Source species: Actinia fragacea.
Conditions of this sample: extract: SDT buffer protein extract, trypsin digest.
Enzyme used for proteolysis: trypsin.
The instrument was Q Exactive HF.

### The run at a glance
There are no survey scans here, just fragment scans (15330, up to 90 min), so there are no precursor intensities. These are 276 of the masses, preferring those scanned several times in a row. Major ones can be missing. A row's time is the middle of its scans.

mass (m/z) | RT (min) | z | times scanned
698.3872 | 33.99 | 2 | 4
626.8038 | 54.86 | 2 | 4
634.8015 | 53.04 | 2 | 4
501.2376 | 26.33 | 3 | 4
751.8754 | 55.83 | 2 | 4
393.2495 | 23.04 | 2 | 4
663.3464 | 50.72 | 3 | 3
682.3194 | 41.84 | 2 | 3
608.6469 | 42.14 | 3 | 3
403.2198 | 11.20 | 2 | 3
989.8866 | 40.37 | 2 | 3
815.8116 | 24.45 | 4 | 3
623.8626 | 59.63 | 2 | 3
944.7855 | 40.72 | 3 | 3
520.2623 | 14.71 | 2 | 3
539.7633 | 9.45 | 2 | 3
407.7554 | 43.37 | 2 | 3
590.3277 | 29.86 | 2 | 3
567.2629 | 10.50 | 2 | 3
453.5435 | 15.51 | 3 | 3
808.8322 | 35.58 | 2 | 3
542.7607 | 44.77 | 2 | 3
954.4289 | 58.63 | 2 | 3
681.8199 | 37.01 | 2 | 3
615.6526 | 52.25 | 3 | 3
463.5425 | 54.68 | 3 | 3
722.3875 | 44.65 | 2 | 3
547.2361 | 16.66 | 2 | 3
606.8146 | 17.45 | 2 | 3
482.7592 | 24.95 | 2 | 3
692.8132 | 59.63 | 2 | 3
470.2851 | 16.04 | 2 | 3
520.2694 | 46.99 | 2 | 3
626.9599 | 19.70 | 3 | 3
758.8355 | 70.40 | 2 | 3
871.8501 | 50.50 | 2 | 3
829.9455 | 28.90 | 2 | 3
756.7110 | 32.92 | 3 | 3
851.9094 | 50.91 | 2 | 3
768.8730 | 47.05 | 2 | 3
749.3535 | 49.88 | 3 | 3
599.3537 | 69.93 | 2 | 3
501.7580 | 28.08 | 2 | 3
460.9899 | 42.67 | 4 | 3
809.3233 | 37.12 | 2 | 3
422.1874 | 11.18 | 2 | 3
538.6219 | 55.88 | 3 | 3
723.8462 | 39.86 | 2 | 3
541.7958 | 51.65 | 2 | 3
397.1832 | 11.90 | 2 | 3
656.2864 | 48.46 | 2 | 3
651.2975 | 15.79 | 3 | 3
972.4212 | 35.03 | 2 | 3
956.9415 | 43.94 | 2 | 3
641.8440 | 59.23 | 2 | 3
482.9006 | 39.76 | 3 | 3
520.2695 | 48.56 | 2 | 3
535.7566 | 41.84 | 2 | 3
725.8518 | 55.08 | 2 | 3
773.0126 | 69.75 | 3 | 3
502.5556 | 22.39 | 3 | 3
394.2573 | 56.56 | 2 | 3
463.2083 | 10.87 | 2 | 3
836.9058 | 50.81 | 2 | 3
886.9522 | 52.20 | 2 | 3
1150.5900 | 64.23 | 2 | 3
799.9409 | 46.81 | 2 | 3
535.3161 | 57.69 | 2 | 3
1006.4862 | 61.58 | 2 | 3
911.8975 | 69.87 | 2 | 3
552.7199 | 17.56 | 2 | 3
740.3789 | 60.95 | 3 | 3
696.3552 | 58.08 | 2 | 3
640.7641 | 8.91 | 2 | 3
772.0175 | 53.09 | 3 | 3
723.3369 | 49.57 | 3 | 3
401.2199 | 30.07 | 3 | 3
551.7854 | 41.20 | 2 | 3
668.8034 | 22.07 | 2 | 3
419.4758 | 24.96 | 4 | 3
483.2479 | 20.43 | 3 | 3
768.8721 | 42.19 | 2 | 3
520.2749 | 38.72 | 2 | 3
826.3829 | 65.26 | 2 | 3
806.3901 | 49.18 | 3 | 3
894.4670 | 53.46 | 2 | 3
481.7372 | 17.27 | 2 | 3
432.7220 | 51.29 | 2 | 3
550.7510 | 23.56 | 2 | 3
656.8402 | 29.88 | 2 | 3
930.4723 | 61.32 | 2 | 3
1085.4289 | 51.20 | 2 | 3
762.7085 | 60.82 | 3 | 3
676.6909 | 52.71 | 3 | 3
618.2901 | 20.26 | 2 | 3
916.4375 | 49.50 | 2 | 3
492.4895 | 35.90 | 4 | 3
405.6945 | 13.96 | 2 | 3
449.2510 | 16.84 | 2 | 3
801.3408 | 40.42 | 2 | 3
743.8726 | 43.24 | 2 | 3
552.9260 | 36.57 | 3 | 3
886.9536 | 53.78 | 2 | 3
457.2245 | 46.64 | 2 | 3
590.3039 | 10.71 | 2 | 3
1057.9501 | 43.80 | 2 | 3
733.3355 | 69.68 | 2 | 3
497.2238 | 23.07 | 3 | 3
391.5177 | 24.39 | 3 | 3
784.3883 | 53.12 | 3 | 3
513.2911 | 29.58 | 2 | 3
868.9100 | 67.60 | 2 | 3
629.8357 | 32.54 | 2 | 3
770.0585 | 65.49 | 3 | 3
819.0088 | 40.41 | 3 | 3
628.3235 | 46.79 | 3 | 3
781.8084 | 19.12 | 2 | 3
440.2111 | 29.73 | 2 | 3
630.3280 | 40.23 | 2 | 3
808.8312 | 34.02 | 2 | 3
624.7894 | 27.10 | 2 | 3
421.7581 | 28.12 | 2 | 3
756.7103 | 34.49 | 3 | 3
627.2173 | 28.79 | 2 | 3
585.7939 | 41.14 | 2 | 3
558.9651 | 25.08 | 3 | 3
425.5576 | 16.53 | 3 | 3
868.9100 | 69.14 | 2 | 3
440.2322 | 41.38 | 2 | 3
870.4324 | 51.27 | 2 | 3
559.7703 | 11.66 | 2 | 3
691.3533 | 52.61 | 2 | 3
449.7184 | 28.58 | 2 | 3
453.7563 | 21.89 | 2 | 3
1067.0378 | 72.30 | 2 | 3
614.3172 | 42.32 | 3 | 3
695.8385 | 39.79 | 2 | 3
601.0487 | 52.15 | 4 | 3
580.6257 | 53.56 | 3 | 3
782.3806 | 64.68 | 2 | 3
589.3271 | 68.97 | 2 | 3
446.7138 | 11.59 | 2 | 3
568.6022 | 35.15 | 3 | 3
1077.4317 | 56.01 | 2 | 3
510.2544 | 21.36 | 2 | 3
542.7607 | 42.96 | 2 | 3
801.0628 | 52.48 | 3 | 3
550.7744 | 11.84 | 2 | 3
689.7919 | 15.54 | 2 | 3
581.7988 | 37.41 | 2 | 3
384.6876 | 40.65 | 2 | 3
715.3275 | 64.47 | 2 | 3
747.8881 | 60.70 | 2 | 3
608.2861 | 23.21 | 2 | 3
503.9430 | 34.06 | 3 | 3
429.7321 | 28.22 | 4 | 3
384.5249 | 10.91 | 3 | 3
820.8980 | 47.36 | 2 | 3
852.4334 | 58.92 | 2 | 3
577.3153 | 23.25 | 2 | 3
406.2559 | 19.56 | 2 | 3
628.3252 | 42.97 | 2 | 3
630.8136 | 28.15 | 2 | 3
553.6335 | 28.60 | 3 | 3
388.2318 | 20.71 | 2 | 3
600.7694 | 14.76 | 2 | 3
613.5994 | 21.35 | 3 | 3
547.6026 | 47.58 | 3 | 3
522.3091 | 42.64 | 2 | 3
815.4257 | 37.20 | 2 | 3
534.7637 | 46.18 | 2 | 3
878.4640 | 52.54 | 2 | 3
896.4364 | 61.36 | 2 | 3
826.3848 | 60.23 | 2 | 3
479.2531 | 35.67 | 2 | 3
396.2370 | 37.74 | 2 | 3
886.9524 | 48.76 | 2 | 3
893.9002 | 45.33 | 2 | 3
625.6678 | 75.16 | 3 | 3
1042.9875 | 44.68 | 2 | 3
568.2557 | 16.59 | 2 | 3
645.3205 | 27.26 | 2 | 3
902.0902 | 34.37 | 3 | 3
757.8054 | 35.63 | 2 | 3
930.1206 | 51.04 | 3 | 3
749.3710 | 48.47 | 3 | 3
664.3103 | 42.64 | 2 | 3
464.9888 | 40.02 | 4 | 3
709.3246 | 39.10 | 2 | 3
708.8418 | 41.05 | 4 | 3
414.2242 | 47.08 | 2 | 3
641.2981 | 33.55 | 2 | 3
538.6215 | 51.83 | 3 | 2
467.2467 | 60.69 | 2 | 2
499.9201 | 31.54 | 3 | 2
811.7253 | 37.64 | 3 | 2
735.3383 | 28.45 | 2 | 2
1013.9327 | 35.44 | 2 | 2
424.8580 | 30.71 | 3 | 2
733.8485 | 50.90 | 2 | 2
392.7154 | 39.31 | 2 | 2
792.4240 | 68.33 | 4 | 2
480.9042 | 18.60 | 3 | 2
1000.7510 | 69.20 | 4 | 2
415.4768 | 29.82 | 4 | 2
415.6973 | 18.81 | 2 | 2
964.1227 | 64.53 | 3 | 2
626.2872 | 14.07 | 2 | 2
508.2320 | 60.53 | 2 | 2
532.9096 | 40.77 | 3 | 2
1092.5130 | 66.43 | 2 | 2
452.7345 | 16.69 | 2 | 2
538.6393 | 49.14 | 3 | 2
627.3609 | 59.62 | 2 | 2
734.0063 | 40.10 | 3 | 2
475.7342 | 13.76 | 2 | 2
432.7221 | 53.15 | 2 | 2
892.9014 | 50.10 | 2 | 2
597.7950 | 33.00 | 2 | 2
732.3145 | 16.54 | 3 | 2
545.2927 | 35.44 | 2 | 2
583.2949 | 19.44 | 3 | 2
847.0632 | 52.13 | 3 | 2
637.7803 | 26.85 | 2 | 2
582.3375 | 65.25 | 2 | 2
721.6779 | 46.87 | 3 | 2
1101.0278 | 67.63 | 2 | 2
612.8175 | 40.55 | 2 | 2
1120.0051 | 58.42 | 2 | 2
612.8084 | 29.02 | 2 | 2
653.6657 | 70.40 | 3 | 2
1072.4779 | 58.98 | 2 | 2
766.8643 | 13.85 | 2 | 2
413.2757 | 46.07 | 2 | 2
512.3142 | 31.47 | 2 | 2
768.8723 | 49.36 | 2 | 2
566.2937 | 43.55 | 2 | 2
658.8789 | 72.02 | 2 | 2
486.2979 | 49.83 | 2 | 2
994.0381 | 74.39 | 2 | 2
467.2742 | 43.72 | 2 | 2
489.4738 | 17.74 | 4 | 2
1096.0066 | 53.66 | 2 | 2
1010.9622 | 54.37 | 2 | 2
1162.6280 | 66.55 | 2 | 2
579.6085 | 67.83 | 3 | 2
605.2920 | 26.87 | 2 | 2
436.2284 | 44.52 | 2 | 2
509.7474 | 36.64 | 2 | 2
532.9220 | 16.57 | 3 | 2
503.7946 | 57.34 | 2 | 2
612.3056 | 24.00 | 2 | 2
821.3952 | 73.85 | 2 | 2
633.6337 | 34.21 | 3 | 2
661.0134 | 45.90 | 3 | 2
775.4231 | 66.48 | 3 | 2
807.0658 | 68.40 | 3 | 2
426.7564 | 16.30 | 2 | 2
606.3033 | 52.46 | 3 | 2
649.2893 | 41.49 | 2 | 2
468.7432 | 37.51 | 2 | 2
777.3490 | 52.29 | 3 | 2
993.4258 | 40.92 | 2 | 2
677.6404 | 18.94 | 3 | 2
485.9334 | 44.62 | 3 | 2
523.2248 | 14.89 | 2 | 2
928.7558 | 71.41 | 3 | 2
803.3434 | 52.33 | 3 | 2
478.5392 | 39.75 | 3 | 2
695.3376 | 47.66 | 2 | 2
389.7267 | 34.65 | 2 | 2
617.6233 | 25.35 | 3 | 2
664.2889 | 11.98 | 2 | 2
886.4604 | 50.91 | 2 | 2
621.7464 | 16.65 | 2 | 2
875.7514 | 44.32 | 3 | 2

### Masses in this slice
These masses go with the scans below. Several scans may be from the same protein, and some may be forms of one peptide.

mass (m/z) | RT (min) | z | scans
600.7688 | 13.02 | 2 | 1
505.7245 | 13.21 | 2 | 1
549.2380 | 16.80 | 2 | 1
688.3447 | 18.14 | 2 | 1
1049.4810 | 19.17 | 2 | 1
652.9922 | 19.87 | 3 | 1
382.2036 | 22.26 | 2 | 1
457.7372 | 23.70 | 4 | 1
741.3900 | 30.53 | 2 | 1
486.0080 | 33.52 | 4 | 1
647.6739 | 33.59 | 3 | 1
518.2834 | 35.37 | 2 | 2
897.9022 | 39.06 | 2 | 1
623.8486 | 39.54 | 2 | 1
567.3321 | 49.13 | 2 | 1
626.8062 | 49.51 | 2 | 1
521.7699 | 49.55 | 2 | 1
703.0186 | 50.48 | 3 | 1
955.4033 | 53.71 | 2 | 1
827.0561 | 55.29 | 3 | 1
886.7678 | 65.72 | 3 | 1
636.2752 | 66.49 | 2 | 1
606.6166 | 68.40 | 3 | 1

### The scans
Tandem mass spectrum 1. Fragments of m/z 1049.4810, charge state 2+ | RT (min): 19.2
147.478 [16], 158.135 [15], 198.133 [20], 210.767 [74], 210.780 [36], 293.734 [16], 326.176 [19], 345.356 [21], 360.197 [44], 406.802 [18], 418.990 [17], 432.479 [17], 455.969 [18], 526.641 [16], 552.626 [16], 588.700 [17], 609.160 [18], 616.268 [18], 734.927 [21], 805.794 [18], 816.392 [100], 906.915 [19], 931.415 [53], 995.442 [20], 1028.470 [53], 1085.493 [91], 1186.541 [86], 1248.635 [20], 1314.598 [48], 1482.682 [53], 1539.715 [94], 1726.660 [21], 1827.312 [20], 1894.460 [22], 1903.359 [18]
Peaks accounted for: {"y3": 360.197, "b7": 616.268, "y8": 816.392, "y9": 931.415, "b12-H2O": 995.442, "y10": 1028.470, "y11": 1085.493, "y12": 1186.541, "y14": 1314.598, "y16": 1482.682, "y17": 1539.715}
Top hit: GQTGSQGPAGATGPN[Deamidated]GVQGDQGR
Probability correct: 90%
Source protein: Collagen alpha-1(I) chain-like (LOC116295430, A0A6P8HUN6, Actinia tenebrosa)

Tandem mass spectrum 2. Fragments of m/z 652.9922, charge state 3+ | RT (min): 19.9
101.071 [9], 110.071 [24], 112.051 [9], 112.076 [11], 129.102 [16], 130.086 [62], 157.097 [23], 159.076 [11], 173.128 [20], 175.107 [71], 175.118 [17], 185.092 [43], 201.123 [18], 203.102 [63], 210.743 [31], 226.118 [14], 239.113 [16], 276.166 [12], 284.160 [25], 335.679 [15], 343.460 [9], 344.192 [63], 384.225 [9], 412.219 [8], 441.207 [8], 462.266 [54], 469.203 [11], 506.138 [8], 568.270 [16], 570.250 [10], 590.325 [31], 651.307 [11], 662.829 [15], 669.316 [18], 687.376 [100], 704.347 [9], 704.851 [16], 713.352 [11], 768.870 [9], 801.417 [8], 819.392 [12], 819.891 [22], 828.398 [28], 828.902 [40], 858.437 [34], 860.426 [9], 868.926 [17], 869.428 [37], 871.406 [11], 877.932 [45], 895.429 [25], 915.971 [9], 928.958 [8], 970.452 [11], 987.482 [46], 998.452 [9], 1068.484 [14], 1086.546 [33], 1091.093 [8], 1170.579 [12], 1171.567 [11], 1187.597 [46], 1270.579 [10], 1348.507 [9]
Peaks accounted for: {"imm(Q)": 101.071, "imm(H)": 110.071, "internal-TV-CO": 173.128, "a2": 175.107, "y1": 175.118, "b2-H2O": 185.092, "internal-TV": 201.123, "b2": 203.102, "internal-PQ": 226.118, "internal-TH": 239.113, "y2": 276.166, "b3-H2O": 284.160, "y6-NH3^2+": 335.679, "y6^2+": 344.192, "internal-PQSV": 412.219, "y4": 462.266, "internal-TETH": 469.203, "y5": 590.325, "y12^2+": 662.829, "y6": 687.376, "y13-H2O^2+": 704.347, "y13^2+": 713.352, "y14-H2O^2+": 768.870, "y7": 801.417, "y15-H2O^2+": 819.392, "y15-NH3^2+": 819.891, "y15^2+": 828.398, "y15^2+ iso1": 828.902, "y8": 858.437, "y16-H2O^2+": 868.926, "y16-NH3^2+": 869.428, "b8": 871.406, "y16^2+": 877.932, "y9-NH3": 970.452, "y9": 987.482, "y10": 1086.546, "y11-NH3": 1170.579, "y11": 1187.597, "b12": 1270.579}
Top hit: TTVTETHTVEGNPQSVTR
Probability correct: 99%
Source protein: Coiled-coil domain-containing protein CG32809-like isoform X3 (LOC116302944, A0A6P8IMI1, Actinia tenebrosa)

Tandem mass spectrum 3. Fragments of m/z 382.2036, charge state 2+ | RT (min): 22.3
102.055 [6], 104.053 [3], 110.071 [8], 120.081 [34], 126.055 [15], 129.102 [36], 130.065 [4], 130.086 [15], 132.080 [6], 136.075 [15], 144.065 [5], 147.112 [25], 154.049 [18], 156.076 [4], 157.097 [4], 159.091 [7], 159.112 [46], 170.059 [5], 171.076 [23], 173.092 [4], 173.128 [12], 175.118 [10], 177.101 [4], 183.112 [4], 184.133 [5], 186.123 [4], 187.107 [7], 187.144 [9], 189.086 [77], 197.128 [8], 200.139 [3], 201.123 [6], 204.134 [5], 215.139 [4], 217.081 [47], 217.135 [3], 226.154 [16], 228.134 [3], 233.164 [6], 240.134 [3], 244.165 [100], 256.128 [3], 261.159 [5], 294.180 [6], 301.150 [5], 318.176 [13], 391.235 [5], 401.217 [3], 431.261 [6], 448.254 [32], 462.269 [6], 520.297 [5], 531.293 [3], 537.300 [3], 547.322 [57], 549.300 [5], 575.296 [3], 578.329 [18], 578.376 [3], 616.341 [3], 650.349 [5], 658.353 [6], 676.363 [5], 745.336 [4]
Peaks accounted for: {"imm(E)": 102.055, "imm(F)": 120.081, "y1-H2O": 129.102, "y1-NH3": 130.086, "y1": 147.112, "internal-VG": 157.097, "a2": 189.086, "b2": 217.081, "y2-H2O": 226.154, "y2": 244.165, "y3": 391.235, "internal-VGFP": 401.217, "y4": 448.254, "y5": 547.322, "y6-H2O": 658.353, "y6": 676.363}
Top hit: SEVGFPK
Probability correct: 99%
Source protein: Endothelin-converting enzyme homolog (LOC116300266, A0A6P8IC11, Actinia tenebrosa)

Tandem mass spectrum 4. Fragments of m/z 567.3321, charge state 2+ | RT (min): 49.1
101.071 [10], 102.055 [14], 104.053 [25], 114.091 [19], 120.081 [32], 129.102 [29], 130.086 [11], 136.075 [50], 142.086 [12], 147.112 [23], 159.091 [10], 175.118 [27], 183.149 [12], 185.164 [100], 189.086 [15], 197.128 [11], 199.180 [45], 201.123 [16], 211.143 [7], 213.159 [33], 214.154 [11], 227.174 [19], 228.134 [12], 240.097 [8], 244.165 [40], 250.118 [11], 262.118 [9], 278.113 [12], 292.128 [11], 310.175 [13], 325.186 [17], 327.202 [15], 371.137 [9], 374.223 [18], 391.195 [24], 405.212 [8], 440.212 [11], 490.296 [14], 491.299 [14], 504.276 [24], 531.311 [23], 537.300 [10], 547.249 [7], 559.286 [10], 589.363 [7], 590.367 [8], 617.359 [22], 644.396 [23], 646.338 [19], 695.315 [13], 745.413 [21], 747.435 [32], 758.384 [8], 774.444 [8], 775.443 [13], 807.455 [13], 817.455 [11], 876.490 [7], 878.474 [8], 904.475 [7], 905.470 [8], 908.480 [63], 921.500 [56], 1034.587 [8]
Peaks accounted for: {"imm(F)": 120.081, "y1-H2O": 129.102, "y1-NH3": 130.086, "y1": 147.112, "y2": 244.165, "b4": 504.276, "y5": 531.311, "y7": 745.413}
Top hit: LKFDVSSLPK
Probability correct: 90%
Source protein: Bone morphogenetic protein 2-like (LOC116302105, A0A6P8IJT4, Actinia tenebrosa)

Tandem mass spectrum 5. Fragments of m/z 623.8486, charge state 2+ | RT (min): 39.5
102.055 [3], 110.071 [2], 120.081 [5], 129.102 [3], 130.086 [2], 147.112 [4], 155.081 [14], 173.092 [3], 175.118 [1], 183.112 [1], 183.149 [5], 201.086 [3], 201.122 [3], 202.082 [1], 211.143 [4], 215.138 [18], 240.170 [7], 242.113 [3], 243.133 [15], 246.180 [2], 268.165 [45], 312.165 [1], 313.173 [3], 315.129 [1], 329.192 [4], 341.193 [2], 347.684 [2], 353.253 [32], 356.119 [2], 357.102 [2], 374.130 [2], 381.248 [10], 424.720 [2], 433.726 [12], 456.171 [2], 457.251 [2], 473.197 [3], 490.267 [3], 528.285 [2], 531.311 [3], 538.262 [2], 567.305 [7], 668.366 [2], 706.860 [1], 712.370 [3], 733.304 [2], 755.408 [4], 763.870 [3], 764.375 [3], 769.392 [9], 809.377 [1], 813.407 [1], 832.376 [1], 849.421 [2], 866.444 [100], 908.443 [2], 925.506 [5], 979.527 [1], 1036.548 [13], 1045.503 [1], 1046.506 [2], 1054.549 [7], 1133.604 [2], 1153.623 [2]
Peaks accounted for: {"internal-PG": 155.081, "y1": 175.118, "a2": 183.149, "b2": 211.143, "a3": 240.170, "internal-PGS": 242.113, "b3": 268.165, "y3-NH3": 312.165, "y7^2+": 313.173, "y3": 329.192, "y8-H2O^2+": 347.684, "a4": 353.253, "b4": 381.248, "y10-H2O^2+": 424.720, "y10^2+": 433.726, "y5": 457.251, "y11^2+": 490.267, "y6": 528.285, "y13^2+": 567.305, "y8": 712.370, "y9": 769.392, "y10-NH3": 849.421, "y10": 866.444, "y11": 979.527, "y12": 1036.548, "y13": 1133.604}
Top hit: LPGLPGSPAGAPGR
Probability correct: 99%
Source protein: Collagen alpha-1(IX) chain-like (LOC116296641, A0A6P8I6A9, Actinia tenebrosa)

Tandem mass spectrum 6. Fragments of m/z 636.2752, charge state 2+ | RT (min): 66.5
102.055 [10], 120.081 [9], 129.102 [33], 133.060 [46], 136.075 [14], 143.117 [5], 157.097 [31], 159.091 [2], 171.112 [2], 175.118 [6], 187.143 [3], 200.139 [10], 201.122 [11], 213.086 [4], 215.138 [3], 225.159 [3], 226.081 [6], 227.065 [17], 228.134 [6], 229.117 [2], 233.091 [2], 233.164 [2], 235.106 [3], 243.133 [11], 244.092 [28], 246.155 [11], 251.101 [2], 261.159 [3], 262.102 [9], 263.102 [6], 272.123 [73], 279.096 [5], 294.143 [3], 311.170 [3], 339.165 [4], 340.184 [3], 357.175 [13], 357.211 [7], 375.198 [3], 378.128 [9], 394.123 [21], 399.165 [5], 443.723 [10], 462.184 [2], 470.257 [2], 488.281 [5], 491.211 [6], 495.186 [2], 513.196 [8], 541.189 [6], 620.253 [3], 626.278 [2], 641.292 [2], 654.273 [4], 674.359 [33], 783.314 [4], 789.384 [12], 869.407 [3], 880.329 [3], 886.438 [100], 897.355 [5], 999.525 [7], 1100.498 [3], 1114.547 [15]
Peaks accounted for: {"imm(E)": 102.055, "imm(F)": 120.081, "y1": 133.060, "imm(Y)": 136.075, "y2-H2O": 244.092, "a2": 251.101, "y2": 262.102, "b2": 279.096, "y3-H2O": 357.175, "internal-DDF": 378.128, "b3": 394.123, "internal-LENI": 470.257, "internal-DDFL": 491.211, "a4": 513.196, "b4": 541.189, "a5": 626.278, "b5": 654.273, "b6": 783.314, "b7-NH3": 880.329, "b7": 897.355}
Top hit: YDDFLENIEN
Probability correct: 99%
Source protein: Glycine cleavage system H protein (LOC116300604, A0A6P8IEL1, Actinia tenebrosa)

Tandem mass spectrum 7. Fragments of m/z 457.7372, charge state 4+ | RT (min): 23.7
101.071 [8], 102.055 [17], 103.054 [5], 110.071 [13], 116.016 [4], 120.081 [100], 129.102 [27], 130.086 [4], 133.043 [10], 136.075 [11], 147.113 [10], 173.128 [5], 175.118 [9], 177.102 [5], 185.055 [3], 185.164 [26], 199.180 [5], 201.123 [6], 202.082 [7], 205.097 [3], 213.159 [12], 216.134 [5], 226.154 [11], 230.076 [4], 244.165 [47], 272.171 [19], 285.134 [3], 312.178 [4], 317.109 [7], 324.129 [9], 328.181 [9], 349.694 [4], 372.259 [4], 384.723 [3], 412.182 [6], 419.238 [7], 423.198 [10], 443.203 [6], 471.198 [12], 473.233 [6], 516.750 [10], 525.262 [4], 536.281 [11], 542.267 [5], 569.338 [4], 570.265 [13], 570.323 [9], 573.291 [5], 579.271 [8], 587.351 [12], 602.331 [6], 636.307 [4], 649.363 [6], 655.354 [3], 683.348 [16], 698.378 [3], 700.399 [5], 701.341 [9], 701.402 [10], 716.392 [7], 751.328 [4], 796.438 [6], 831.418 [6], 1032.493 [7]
Peaks accounted for: {"imm(Q)": 101.071, "imm(E)": 102.055, "imm(H)": 110.071, "imm(F)": 120.081, "y1-H2O": 129.102, "y1-NH3": 130.086, "y1": 147.113, "internal-LS-CO": 173.128, "a2": 177.102, "internal-VL-CO": 185.164, "internal-LS": 201.123, "internal-SN": 202.082, "b2": 205.097, "internal-VL": 213.159, "internal-SK": 216.134, "y2-H2O": 226.154, "internal-ND": 230.076, "y2": 244.165, "internal-SND": 317.109, "internal-GEH": 324.129, "y6-H2O^2+": 349.694, "y3": 372.259, "internal-GEHV": 423.198, "a4": 443.203, "b4": 471.198, "y8^2+": 473.233, "y9^2+": 516.750, "a5": 542.267, "y5-H2O": 569.338, "b5": 570.265, "y5-NH3": 570.323, "y10^2+": 573.291, "y5": 587.351, "a6": 655.354, "b6": 683.348, "y6-H2O": 698.378, "y6": 716.392, "b7": 796.438, "y7": 831.418, "y9": 1032.493}
Top hit: FGEHVLLSNDEQSKPK
Probability correct: 99%
Source protein: FK506-binding protein 5-like (LOC116290839, A0A6P8HFQ2, Actinia tenebrosa)

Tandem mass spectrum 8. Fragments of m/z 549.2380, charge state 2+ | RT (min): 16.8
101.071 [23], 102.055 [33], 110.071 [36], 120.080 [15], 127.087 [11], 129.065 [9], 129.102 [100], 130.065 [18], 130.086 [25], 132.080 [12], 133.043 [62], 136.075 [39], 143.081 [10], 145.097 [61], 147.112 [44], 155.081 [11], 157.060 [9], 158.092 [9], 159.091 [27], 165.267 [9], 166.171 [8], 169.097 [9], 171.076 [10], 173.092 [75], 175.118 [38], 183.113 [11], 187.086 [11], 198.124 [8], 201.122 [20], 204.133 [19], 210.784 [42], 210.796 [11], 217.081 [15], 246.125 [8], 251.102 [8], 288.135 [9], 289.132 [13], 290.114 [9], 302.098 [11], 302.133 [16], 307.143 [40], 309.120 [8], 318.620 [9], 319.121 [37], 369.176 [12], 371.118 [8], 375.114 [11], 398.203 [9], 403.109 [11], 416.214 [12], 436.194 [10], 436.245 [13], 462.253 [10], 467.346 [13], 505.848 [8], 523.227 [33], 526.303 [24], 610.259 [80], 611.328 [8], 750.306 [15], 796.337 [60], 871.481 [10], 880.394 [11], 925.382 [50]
Peaks accounted for: {"imm(E)": 102.055, "imm(C(cam))": 133.043, "a2": 145.097, "b2-H2O": 155.081, "y1-NH3": 158.092, "imm(W)": 159.091, "b2": 173.092, "y1": 175.118, "b3": 302.133, "y3": 436.194, "y4": 523.227, "y5": 610.259, "y6": 796.337, "y7": 925.382}
Top hit: TAEWSSC[Carbamidomethyl]TR
Probability correct: 99%
Source protein: A disintegrin and metalloproteinase with thrombospondin motifs 18-like (LOC116295497, A0A6P8I2Q5, Actinia tenebrosa)

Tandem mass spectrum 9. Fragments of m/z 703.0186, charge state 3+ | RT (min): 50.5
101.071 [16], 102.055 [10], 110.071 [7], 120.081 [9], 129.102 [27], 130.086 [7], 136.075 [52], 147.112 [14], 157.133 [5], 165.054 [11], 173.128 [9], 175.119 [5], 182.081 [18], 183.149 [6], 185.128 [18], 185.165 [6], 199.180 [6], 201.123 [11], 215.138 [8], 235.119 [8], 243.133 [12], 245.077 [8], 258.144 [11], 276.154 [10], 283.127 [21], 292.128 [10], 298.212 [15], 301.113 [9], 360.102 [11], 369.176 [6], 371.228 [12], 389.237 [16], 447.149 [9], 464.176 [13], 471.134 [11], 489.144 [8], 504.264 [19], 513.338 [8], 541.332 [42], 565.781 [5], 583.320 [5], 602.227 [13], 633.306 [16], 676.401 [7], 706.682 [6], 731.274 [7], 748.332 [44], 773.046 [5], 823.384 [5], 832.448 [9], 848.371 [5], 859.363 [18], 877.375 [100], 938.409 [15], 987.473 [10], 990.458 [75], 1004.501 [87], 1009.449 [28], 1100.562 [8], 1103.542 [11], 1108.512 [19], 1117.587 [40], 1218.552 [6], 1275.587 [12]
Peaks accounted for: {"imm(Q)": 101.071, "imm(E)": 102.055, "y1-H2O": 129.102, "y1-NH3": 130.086, "imm(Y)": 136.075, "y1": 147.112, "internal-IE-CO": 215.138, "internal-IE": 243.133, "internal-ED": 245.077, "y2-H2O": 258.144, "y2": 276.154, "internal-YQ": 292.128, "internal-QGD": 301.113, "internal-DED": 360.102, "b3": 371.228, "y3": 389.237, "internal-YQGD": 464.176, "internal-EDED": 489.144, "y4": 504.264, "a5": 513.338, "b5": 541.332, "y5": 633.306, "y6": 748.332, "b7": 832.448, "y7-H2O": 859.363, "y7": 877.375, "b9-NH3": 987.473, "y8": 990.458, "b9": 1004.501, "b10-NH3": 1100.562, "y9": 1103.542, "b10": 1117.587, "y11": 1275.587}
Top hit: KIEGLYQGDIIEDEDLEK
Probability correct: 99%
Source protein: Metalloendopeptidase (LOC116295106, A0A6P8HTF8, Actinia tenebrosa)

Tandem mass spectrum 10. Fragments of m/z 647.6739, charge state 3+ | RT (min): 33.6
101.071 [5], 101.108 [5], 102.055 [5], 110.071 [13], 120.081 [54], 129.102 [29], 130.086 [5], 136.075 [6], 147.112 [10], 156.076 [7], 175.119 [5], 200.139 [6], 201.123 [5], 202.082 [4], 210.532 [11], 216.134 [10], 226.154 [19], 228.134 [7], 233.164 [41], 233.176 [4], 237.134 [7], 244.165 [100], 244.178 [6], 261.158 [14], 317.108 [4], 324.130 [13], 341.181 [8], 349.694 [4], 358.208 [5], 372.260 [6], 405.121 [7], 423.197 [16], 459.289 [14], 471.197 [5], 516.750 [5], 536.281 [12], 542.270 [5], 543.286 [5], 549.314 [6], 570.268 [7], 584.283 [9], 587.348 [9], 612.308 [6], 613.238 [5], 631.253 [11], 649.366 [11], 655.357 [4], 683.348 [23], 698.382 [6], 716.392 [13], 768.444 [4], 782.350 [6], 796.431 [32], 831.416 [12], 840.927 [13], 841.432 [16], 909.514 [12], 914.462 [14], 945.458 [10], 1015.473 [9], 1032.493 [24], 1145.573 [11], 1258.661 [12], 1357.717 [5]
Compared with scan 7, this peptide measures about 113.08 Da heavier. The peaks in common include scan 7's y1, y2, y3, y5, y6, y7, y9 and y9^2+. Moved by the same mass: that scan's b4 to 584.283 (b5 here), b5 to 683.348 (b6 here), b6 to 796.431 (b7 here), b7 to 909.514 (b8 here).
Peaks accounted for: {"imm(Q)": 101.071, "imm(K)": 101.108, "imm(E)": 102.055, "imm(H)": 110.071, "imm(F)": 120.081, "y1-H2O": 129.102, "y1-NH3": 130.086, "y1": 147.112, "internal-LS": 201.123, "internal-SN": 202.082, "internal-SK": 216.134, "y2-H2O": 226.154, "a2": 233.164, "internal-HV": 237.134, "y2": 244.165, "b2": 261.158, "internal-SND": 317.108, "internal-GEH": 324.130, "y6-H2O^2+": 349.694, "y3": 372.260, "internal-GEHV": 423.197, "y4": 459.289, "internal-FGEH": 471.197, "y9^2+": 516.750, "b5": 584.283, "y5": 587.348, "a6": 655.357, "b6": 683.348, "y6-H2O": 698.382, "y6": 716.392, "b7": 796.431, "y7": 831.416, "y15^2+": 840.927, "y15^2+ iso1": 841.432, "b8": 909.514, "y16^2+": 914.462, "y8": 945.458, "y9-NH3": 1015.473, "y9": 1032.493, "y10": 1145.573, "y11": 1258.661, "y12": 1357.717}
Top hit: LFGEHVLLSNDEQSKPK
Probability correct: 99%
Source protein: FK506-binding protein 5-like (LOC116290839, A0A6P8HFQ2, Actinia tenebrosa)

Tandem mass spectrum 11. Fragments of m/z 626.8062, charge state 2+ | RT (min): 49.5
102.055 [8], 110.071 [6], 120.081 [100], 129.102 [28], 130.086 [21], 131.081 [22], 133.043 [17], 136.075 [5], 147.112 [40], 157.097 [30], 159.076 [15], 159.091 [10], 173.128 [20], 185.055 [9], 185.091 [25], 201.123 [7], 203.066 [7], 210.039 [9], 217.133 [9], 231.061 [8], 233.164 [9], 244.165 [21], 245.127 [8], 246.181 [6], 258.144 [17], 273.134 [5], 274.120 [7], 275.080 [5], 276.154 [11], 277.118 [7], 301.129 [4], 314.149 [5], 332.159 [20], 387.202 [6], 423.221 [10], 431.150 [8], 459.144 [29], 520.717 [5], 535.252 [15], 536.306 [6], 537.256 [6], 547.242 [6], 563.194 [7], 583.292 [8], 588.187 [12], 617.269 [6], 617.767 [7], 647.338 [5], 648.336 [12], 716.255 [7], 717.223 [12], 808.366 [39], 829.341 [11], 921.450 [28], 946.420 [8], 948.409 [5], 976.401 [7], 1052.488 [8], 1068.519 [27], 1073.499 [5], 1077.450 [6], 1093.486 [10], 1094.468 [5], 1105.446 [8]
Peaks accounted for: {"imm(E)": 102.055, "imm(F)": 120.081, "y1-H2O": 129.102, "y1-NH3": 130.086, "imm(C(cam))": 133.043, "y1": 147.112, "a2": 157.097, "b2": 185.091, "internal-PF-CO": 217.133, "internal-PF": 245.127, "y2": 246.181, "internal-LC[Carbamidomethyl]": 274.120, "b3-H2O": 314.149, "b3": 332.159, "internal-LC[Carbamidomethyl]I": 387.202, "y4": 535.252, "internal-C[Carbamidomethyl]IC[Carbamidomethyl]E": 563.194, "y9^2+": 583.292, "y5": 648.336, "y6": 808.366, "y7": 921.450, "y8": 1068.519}
Top hit: SPFLC[Carbamidomethyl]IC[Carbamidomethyl]EVK
Probability correct: 99%
Source protein: Adipose-secreted signaling protein (LOC116304549, A0A6P8IVK1, Actinia tenebrosa)

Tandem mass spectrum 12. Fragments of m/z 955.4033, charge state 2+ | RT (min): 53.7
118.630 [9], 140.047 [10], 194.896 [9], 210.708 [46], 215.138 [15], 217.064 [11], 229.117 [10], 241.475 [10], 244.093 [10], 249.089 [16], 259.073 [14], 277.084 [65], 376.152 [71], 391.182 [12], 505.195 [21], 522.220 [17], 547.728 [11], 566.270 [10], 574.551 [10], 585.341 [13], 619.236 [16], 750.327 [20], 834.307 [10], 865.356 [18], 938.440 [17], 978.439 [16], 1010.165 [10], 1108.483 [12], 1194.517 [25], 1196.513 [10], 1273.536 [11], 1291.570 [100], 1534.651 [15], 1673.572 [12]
Peaks accounted for: {"internal-EV": 229.117, "internal-EN": 244.093, "a2": 249.089, "b2-H2O": 259.073, "b2": 277.084, "b3": 376.152, "y3": 391.182, "b4": 505.195, "y4": 522.220, "b5": 619.236, "y6": 750.327, "y7": 865.356, "y8": 978.439, "y10": 1194.517, "y11": 1291.570, "y13": 1534.651}
Top hit: M[Oxidation]EVENPSELDDLMDEK
Probability correct: 99%
Source protein: Glycine cleavage system H protein (LOC116300604, A0A6P8IEL1, Actinia tenebrosa)

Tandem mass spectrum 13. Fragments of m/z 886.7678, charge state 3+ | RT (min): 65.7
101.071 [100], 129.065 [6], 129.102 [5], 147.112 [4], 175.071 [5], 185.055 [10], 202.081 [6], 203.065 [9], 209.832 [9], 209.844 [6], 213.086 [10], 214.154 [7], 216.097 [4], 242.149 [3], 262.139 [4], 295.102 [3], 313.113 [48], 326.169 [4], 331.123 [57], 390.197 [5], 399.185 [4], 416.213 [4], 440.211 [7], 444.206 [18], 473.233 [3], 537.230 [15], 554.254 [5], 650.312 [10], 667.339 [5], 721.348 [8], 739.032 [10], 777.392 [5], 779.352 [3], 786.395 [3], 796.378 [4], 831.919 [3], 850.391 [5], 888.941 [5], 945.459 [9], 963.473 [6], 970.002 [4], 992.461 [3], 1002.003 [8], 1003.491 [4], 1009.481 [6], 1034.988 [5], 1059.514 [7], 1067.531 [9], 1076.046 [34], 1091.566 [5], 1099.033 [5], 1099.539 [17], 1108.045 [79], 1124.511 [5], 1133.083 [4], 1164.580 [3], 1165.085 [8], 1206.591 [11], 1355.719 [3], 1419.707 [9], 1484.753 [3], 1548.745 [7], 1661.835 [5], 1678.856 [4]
Peaks accounted for: none
Top hit: no confident match

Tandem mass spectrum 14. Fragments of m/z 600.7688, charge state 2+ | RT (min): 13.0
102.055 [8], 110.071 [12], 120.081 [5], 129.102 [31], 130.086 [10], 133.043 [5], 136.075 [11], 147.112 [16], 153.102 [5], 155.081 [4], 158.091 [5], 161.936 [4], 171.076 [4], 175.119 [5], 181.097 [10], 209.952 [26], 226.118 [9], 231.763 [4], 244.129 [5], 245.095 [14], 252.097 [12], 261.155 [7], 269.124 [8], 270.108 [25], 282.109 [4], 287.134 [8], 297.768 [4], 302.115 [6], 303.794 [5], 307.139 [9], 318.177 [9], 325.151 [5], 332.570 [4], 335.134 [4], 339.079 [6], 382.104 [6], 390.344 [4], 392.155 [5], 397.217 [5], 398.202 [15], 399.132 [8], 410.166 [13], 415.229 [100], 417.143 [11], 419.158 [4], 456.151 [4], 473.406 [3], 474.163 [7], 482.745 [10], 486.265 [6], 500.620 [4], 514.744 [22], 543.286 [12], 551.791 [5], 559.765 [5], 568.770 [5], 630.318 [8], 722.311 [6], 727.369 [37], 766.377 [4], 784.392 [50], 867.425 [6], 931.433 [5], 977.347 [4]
Peaks accounted for: {"y1-H2O": 129.102, "y1-NH3": 130.086, "y1": 147.112, "internal-GP": 155.081, "internal-GAP": 226.118, "y2-NH3": 244.129, "internal-PM[Oxidation]": 245.095, "b3-H2O": 252.097, "y2": 261.155, "internal-PGN": 269.124, "b3": 270.108, "internal-GPM[Oxidation]": 302.115, "y3": 318.177, "y4-H2O": 397.217, "y4-NH3": 398.202, "b4-H2O": 399.132, "b5-CH4SO": 410.166, "y4": 415.229, "b4": 417.143, "b5-H2O": 456.151, "b5": 474.163, "y11-CH4SO^2+": 482.745, "y5": 486.265, "y11^2+": 514.744, "y6": 543.286, "precursor-CH4SO^2+": 568.770, "y7": 630.318, "b9-CH4SO": 722.311, "y8": 727.369, "y9-H2O": 766.377, "y9": 784.392, "y10-CH4SO": 867.425, "y10": 931.433}
Top hit: DGPM[Oxidation]GPSGAPGNK
Probability correct: 99%
Source protein: Collagen alpha-1(IX) chain-like (LOC116296641, A0A6P8I6A9, Actinia tenebrosa)

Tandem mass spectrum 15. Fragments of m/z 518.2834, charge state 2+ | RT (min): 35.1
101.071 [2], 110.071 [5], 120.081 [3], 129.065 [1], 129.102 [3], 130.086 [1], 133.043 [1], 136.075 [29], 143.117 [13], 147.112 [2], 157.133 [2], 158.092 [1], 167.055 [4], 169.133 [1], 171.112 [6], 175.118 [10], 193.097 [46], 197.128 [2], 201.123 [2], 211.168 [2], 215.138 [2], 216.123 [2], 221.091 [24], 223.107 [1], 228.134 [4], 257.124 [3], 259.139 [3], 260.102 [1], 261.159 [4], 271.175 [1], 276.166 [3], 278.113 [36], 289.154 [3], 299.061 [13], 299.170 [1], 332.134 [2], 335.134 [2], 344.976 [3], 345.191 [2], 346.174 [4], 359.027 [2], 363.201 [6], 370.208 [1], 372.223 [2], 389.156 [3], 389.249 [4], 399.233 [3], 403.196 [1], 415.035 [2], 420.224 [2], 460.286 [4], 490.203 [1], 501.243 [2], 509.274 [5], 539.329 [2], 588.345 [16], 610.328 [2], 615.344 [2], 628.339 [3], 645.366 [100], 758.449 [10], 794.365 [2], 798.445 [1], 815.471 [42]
Peaks accounted for: none
Top hit: unassigned

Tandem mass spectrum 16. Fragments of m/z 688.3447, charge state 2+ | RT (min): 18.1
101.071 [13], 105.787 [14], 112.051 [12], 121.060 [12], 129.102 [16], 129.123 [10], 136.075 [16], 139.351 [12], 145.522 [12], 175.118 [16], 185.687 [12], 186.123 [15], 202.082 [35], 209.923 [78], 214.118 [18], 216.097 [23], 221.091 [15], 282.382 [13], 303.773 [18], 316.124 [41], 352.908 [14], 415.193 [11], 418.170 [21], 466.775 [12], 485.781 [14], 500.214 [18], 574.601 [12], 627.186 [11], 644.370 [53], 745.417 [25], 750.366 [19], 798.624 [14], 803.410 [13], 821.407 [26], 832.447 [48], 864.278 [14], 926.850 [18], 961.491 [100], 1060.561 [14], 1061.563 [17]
Peaks accounted for: {"y1": 175.118, "b2": 202.082, "b3": 316.124, "b4": 415.193, "y6": 644.370, "y7": 745.417, "y8": 832.447, "y9": 961.491, "y10": 1060.561, "y10 iso1": 1061.563}
Top hit: SNNVESTPVATTR
Probability correct: 99%
Source protein: Coiled-coil domain-containing protein CG32809-like isoform X3 (LOC116302944, A0A6P8IMI1, Actinia tenebrosa)

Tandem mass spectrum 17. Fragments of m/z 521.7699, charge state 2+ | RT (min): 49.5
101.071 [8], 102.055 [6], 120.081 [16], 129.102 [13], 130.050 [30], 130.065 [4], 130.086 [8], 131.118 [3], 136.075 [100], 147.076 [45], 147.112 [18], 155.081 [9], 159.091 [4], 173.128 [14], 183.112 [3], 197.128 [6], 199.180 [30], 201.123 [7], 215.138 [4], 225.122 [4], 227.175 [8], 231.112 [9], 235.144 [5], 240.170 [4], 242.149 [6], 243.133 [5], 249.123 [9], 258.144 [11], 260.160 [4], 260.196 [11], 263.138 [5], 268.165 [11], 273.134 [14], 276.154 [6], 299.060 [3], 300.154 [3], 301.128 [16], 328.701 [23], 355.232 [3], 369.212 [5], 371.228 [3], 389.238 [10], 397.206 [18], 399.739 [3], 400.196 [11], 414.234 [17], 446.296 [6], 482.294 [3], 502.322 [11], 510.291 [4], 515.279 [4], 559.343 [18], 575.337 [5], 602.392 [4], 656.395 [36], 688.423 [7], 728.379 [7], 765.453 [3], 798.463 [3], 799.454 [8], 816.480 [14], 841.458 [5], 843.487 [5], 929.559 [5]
Peaks accounted for: none
Top hit: unidentified

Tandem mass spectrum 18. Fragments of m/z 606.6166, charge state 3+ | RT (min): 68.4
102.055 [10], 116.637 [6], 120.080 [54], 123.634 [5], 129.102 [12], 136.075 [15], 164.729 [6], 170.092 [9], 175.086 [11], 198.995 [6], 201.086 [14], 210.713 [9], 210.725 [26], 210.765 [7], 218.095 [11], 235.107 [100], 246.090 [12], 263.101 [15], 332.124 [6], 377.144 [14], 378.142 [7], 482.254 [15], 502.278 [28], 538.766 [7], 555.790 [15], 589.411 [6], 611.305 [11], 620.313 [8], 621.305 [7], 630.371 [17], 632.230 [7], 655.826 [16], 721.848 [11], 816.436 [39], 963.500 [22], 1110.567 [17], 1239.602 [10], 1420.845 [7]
Peaks accounted for: {"imm(E)": 102.055, "imm(F)": 120.080, "internal-AE": 201.086, "internal-NM-CO": 218.095, "a2": 235.107, "internal-NM": 246.090, "b2": 263.101, "internal-MAE": 332.124, "b3": 377.144, "y8^2+": 482.254, "y4": 502.278, "y9^2+": 555.790, "y10-H2O^2+": 611.305, "y10^2+": 620.313, "y5": 630.371, "y11^2+": 655.826, "y7": 816.436, "y8": 963.500, "y9": 1110.567, "y10": 1239.602}
Top hit: DFNMAEFFGEKPVMR
Probability correct: 99%
Source protein: Uncharacterized protein LOC116306116 (LOC116306116, A0A6P8IXB5, Actinia tenebrosa)

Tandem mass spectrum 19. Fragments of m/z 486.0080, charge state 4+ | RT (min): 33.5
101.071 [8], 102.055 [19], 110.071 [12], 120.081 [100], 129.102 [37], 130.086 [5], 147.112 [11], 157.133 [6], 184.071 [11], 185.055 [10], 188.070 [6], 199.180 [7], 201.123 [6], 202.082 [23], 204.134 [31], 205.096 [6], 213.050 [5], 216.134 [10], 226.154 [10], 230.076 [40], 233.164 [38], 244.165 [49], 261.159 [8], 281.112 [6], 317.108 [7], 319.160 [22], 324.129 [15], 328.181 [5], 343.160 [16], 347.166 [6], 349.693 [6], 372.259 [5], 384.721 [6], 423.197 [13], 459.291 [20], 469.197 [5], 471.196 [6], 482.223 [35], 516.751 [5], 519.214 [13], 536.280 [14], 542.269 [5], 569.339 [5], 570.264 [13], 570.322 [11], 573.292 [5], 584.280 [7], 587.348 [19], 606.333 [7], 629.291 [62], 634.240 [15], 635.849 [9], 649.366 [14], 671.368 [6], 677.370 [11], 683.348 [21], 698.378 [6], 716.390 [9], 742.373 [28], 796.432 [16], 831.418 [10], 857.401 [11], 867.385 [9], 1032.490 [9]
The same neutral mass as scan 10, at another charge and at about the same time. Shared peaks include that scan's y2, y3, y4, y5, y6, y7, y9 and y9^2+.
Peaks accounted for: {"imm(Q)": 101.071, "imm(E)": 102.055, "imm(H)": 110.071, "imm(F)": 120.081, "y1-H2O": 129.102, "y1-NH3": 130.086, "y1": 147.112, "y2-H2O": 226.154, "a2": 233.164, "y2": 244.165, "b2": 261.159, "internal-SND": 317.108, "internal-GEH": 324.129, "y6-H2O^2+": 349.693, "y3": 372.259, "internal-GEHV": 423.197, "y4": 459.291, "internal-FGEH": 471.196, "y9^2+": 516.751, "y5-H2O": 569.339, "y5-NH3": 570.322, "y10^2+": 573.292, "b5": 584.280, "y5": 587.348, "b6": 683.348, "y6-H2O": 698.378, "y6": 716.390, "b7": 796.432, "y7": 831.418, "y9": 1032.490}
Top hit: LFGEHVLLSNDEQSKPK
Probability correct: 99%
Source protein: FK506-binding protein 5-like (LOC116290839, A0A6P8HFQ2, Actinia tenebrosa)

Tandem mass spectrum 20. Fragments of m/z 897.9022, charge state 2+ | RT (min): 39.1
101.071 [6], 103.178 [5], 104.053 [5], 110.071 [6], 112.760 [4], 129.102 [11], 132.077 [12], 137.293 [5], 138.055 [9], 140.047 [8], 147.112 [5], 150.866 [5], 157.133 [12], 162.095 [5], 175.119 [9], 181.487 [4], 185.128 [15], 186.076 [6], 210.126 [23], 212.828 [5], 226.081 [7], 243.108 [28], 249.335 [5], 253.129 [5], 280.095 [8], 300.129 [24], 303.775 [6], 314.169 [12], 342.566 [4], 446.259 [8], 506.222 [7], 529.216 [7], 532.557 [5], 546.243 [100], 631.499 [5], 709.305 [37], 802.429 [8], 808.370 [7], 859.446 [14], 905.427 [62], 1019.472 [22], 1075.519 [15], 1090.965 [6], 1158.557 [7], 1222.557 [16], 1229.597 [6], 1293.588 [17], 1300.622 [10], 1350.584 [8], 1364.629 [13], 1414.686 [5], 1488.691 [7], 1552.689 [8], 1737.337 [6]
Peaks accounted for: {"imm(Q)": 101.071, "imm(M)": 104.053, "y1-H2O": 129.102, "y1": 147.112, "b2-NH3": 226.081, "b2": 243.108, "b3": 300.129, "y4": 446.259, "y7": 802.429, "y8": 859.446, "y10": 1075.519, "y11-CH4SO": 1158.557, "y11": 1222.557, "y12-CH4SO": 1229.597, "y12": 1293.588, "y13": 1364.629, "y15-CH4SO": 1488.691, "y15": 1552.689}
Top hit: NQGMAAM[Oxidation]SEGNLEDAIK
Probability correct: 99%
Source protein: Hsc70-interacting protein-like isoform X1 (LOC116288312, A0A6P8H644, Actinia tenebrosa)

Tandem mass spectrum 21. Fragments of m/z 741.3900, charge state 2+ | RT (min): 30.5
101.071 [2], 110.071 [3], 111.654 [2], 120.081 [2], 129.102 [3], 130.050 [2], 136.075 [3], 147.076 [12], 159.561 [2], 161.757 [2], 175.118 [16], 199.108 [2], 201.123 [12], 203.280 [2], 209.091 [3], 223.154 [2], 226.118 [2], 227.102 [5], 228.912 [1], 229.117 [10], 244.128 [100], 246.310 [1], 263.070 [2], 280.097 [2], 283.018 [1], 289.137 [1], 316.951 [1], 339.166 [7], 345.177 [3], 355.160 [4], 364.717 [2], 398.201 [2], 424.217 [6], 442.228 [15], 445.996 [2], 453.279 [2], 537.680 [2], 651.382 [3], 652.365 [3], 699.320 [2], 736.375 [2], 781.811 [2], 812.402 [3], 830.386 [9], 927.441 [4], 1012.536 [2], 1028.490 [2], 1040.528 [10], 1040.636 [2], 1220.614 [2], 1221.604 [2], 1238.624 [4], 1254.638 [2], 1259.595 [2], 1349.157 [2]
Peaks accounted for: none
Top hit: unknown

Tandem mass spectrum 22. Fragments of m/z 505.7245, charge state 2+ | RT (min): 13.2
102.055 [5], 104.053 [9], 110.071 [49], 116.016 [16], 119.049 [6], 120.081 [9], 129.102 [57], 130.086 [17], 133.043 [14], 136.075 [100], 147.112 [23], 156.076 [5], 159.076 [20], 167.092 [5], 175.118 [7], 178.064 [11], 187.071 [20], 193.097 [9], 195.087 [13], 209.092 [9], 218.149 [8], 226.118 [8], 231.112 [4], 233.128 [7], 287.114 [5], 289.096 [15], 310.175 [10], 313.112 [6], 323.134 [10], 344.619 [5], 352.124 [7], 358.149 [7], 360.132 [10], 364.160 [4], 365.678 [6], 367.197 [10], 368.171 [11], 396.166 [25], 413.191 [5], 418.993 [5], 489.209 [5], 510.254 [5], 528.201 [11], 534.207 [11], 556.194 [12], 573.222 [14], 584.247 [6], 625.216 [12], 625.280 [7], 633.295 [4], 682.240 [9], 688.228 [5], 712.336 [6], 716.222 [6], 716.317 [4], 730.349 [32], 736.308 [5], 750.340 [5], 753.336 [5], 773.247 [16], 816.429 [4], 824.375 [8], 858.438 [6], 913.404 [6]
Peaks accounted for: {"imm(E)": 102.055, "y1-H2O": 129.102, "y1-NH3": 130.086, "imm(Y)": 136.075, "y1": 147.112, "a2": 159.076, "b2": 187.071, "y2": 310.175, "y6-H2O^2+": 368.171, "y4": 510.254, "y5": 625.280, "y6-NH3": 736.308, "y6": 753.336, "y7": 824.375}
Top hit: DAAQDAEYK
Probability correct: 99%
Source protein: Uncharacterized protein LOC116301037 (LOC116301037, A0A6P8IGJ0, Actinia tenebrosa)

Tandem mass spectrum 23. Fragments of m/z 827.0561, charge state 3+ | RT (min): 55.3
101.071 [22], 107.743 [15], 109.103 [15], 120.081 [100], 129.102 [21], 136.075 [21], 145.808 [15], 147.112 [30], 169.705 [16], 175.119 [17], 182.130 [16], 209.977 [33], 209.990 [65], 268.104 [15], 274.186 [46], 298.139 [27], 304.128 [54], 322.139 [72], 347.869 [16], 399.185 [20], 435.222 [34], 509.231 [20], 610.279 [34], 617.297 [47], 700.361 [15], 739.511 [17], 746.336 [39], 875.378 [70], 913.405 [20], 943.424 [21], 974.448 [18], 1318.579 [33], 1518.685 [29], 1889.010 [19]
Peaks accounted for: {"imm(Q)": 101.071, "imm(F)": 120.081, "y1": 175.119, "y2": 274.186, "internal-PAE": 298.139, "b3-H2O": 304.128, "b3": 322.139, "internal-PAET": 399.185, "b4": 435.222, "y6": 617.297, "y7": 746.336, "y8": 875.378, "y9": 974.448, "y12": 1318.579, "y14": 1518.685}
Top hit: SSFIPAETQTVTDQVEEGGNDVR
Probability correct: 90%
Source protein: Uncharacterized protein LOC116301037 (LOC116301037, A0A6P8IGJ0, Actinia tenebrosa)

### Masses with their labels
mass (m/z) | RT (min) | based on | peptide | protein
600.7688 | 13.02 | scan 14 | DGPM[Oxidation]GPSGAPGNK | Collagen alpha-1(IX) chain-like (A0A6P8I6A9)
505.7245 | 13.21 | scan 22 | DAAQDAEYK | Uncharacterized protein LOC116301037 (A0A6P8IGJ0)
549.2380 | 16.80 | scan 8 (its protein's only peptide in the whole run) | TAEWSSC[Carbamidomethyl]TR | A disintegrin and metalloproteinase with thrombospondin motifs 18-like (A0A6P8I2Q5) (rests on one peptide)
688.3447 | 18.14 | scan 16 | SNNVESTPVATTR | Coiled-coil domain-containing protein CG32809-like isoform X3 (A0A6P8IMI1)
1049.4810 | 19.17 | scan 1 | GQTGSQGPAGATGPN[Deamidated]GVQGDQGR | Collagen alpha-1(I) chain-like (A0A6P8HUN6)
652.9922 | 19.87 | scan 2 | TTVTETHTVEGNPQSVTR | Coiled-coil domain-containing protein CG32809-like isoform X3 (A0A6P8IMI1)
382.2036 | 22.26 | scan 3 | SEVGFPK | Endothelin-converting enzyme homolog (A0A6P8IC11)
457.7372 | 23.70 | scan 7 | FGEHVLLSNDEQSKPK | FK506-binding protein 5-like (A0A6P8HFQ2)
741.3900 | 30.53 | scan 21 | unlabelled | -
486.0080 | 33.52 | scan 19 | LFGEHVLLSNDEQSKPK | FK506-binding protein 5-like (A0A6P8HFQ2)
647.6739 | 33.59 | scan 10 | LFGEHVLLSNDEQSKPK | FK506-binding protein 5-like (A0A6P8HFQ2)
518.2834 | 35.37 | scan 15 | unlabelled | -
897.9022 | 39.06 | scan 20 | NQGMAAM[Oxidation]SEGNLEDAIK | Hsc70-interacting protein-like isoform X1 (A0A6P8H644)
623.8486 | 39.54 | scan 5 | LPGLPGSPAGAPGR | Collagen alpha-1(IX) chain-like (A0A6P8I6A9)
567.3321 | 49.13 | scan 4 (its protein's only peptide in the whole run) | LKFDVSSLPK | Bone morphogenetic protein 2-like (A0A6P8IJT4) (rests on one peptide)
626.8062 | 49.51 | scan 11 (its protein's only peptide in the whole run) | SPFLC[Carbamidomethyl]IC[Carbamidomethyl]EVK | Adipose-secreted signaling protein (A0A6P8IVK1) (rests on one peptide)
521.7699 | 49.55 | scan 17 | unlabelled | -
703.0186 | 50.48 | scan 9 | KIEGLYQGDIIEDEDLEK | Metalloendopeptidase (A0A6P8HTF8)
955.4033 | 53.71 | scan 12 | M[Oxidation]EVENPSELDDLMDEK | Glycine cleavage system H protein (A0A6P8IEL1)
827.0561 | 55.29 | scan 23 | SSFIPAETQTVTDQVEEGGNDVR | Uncharacterized protein LOC116301037 (A0A6P8IGJ0)
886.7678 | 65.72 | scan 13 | unlabelled | -
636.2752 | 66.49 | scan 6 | YDDFLENIEN | Glycine cleavage system H protein (A0A6P8IEL1)
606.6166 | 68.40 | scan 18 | DFNMAEFFGEKPVMR | Uncharacterized protein LOC116306116 (A0A6P8IXB5)

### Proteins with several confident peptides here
- Scans 2 and 16: 2 peptides of Coiled-coil domain-containing protein CG32809-like isoform X3 (LOC116302944, A0A6P8IMI1, Actinia tenebrosa). These scans cover residues 316-333 and 516-528 of its 800 residues.
- Scans 5 and 14: 2 peptides of Collagen alpha-1(IX) chain-like (LOC116296641, A0A6P8I6A9, Actinia tenebrosa). These scans cover residues 351-377 of its 431 residues.
- Scans 6 and 12: 2 peptides of Glycine cleavage system H protein (LOC116300604, A0A6P8IEL1, Actinia tenebrosa). These scans cover residues 141-156 and 158-167 of its 167 residues.
- Scans 7, 10 and 19: 2 peptides of FK506-binding protein 5-like (LOC116290839, A0A6P8HFQ2, Actinia tenebrosa). These scans cover residues 356-372 of its 643 residues.
- Scans 22 and 23: 2 peptides of Uncharacterized protein LOC116301037 (LOC116301037, A0A6P8IGJ0, Actinia tenebrosa). These scans cover residues 159-181 and 641-649 of its 3003 residues.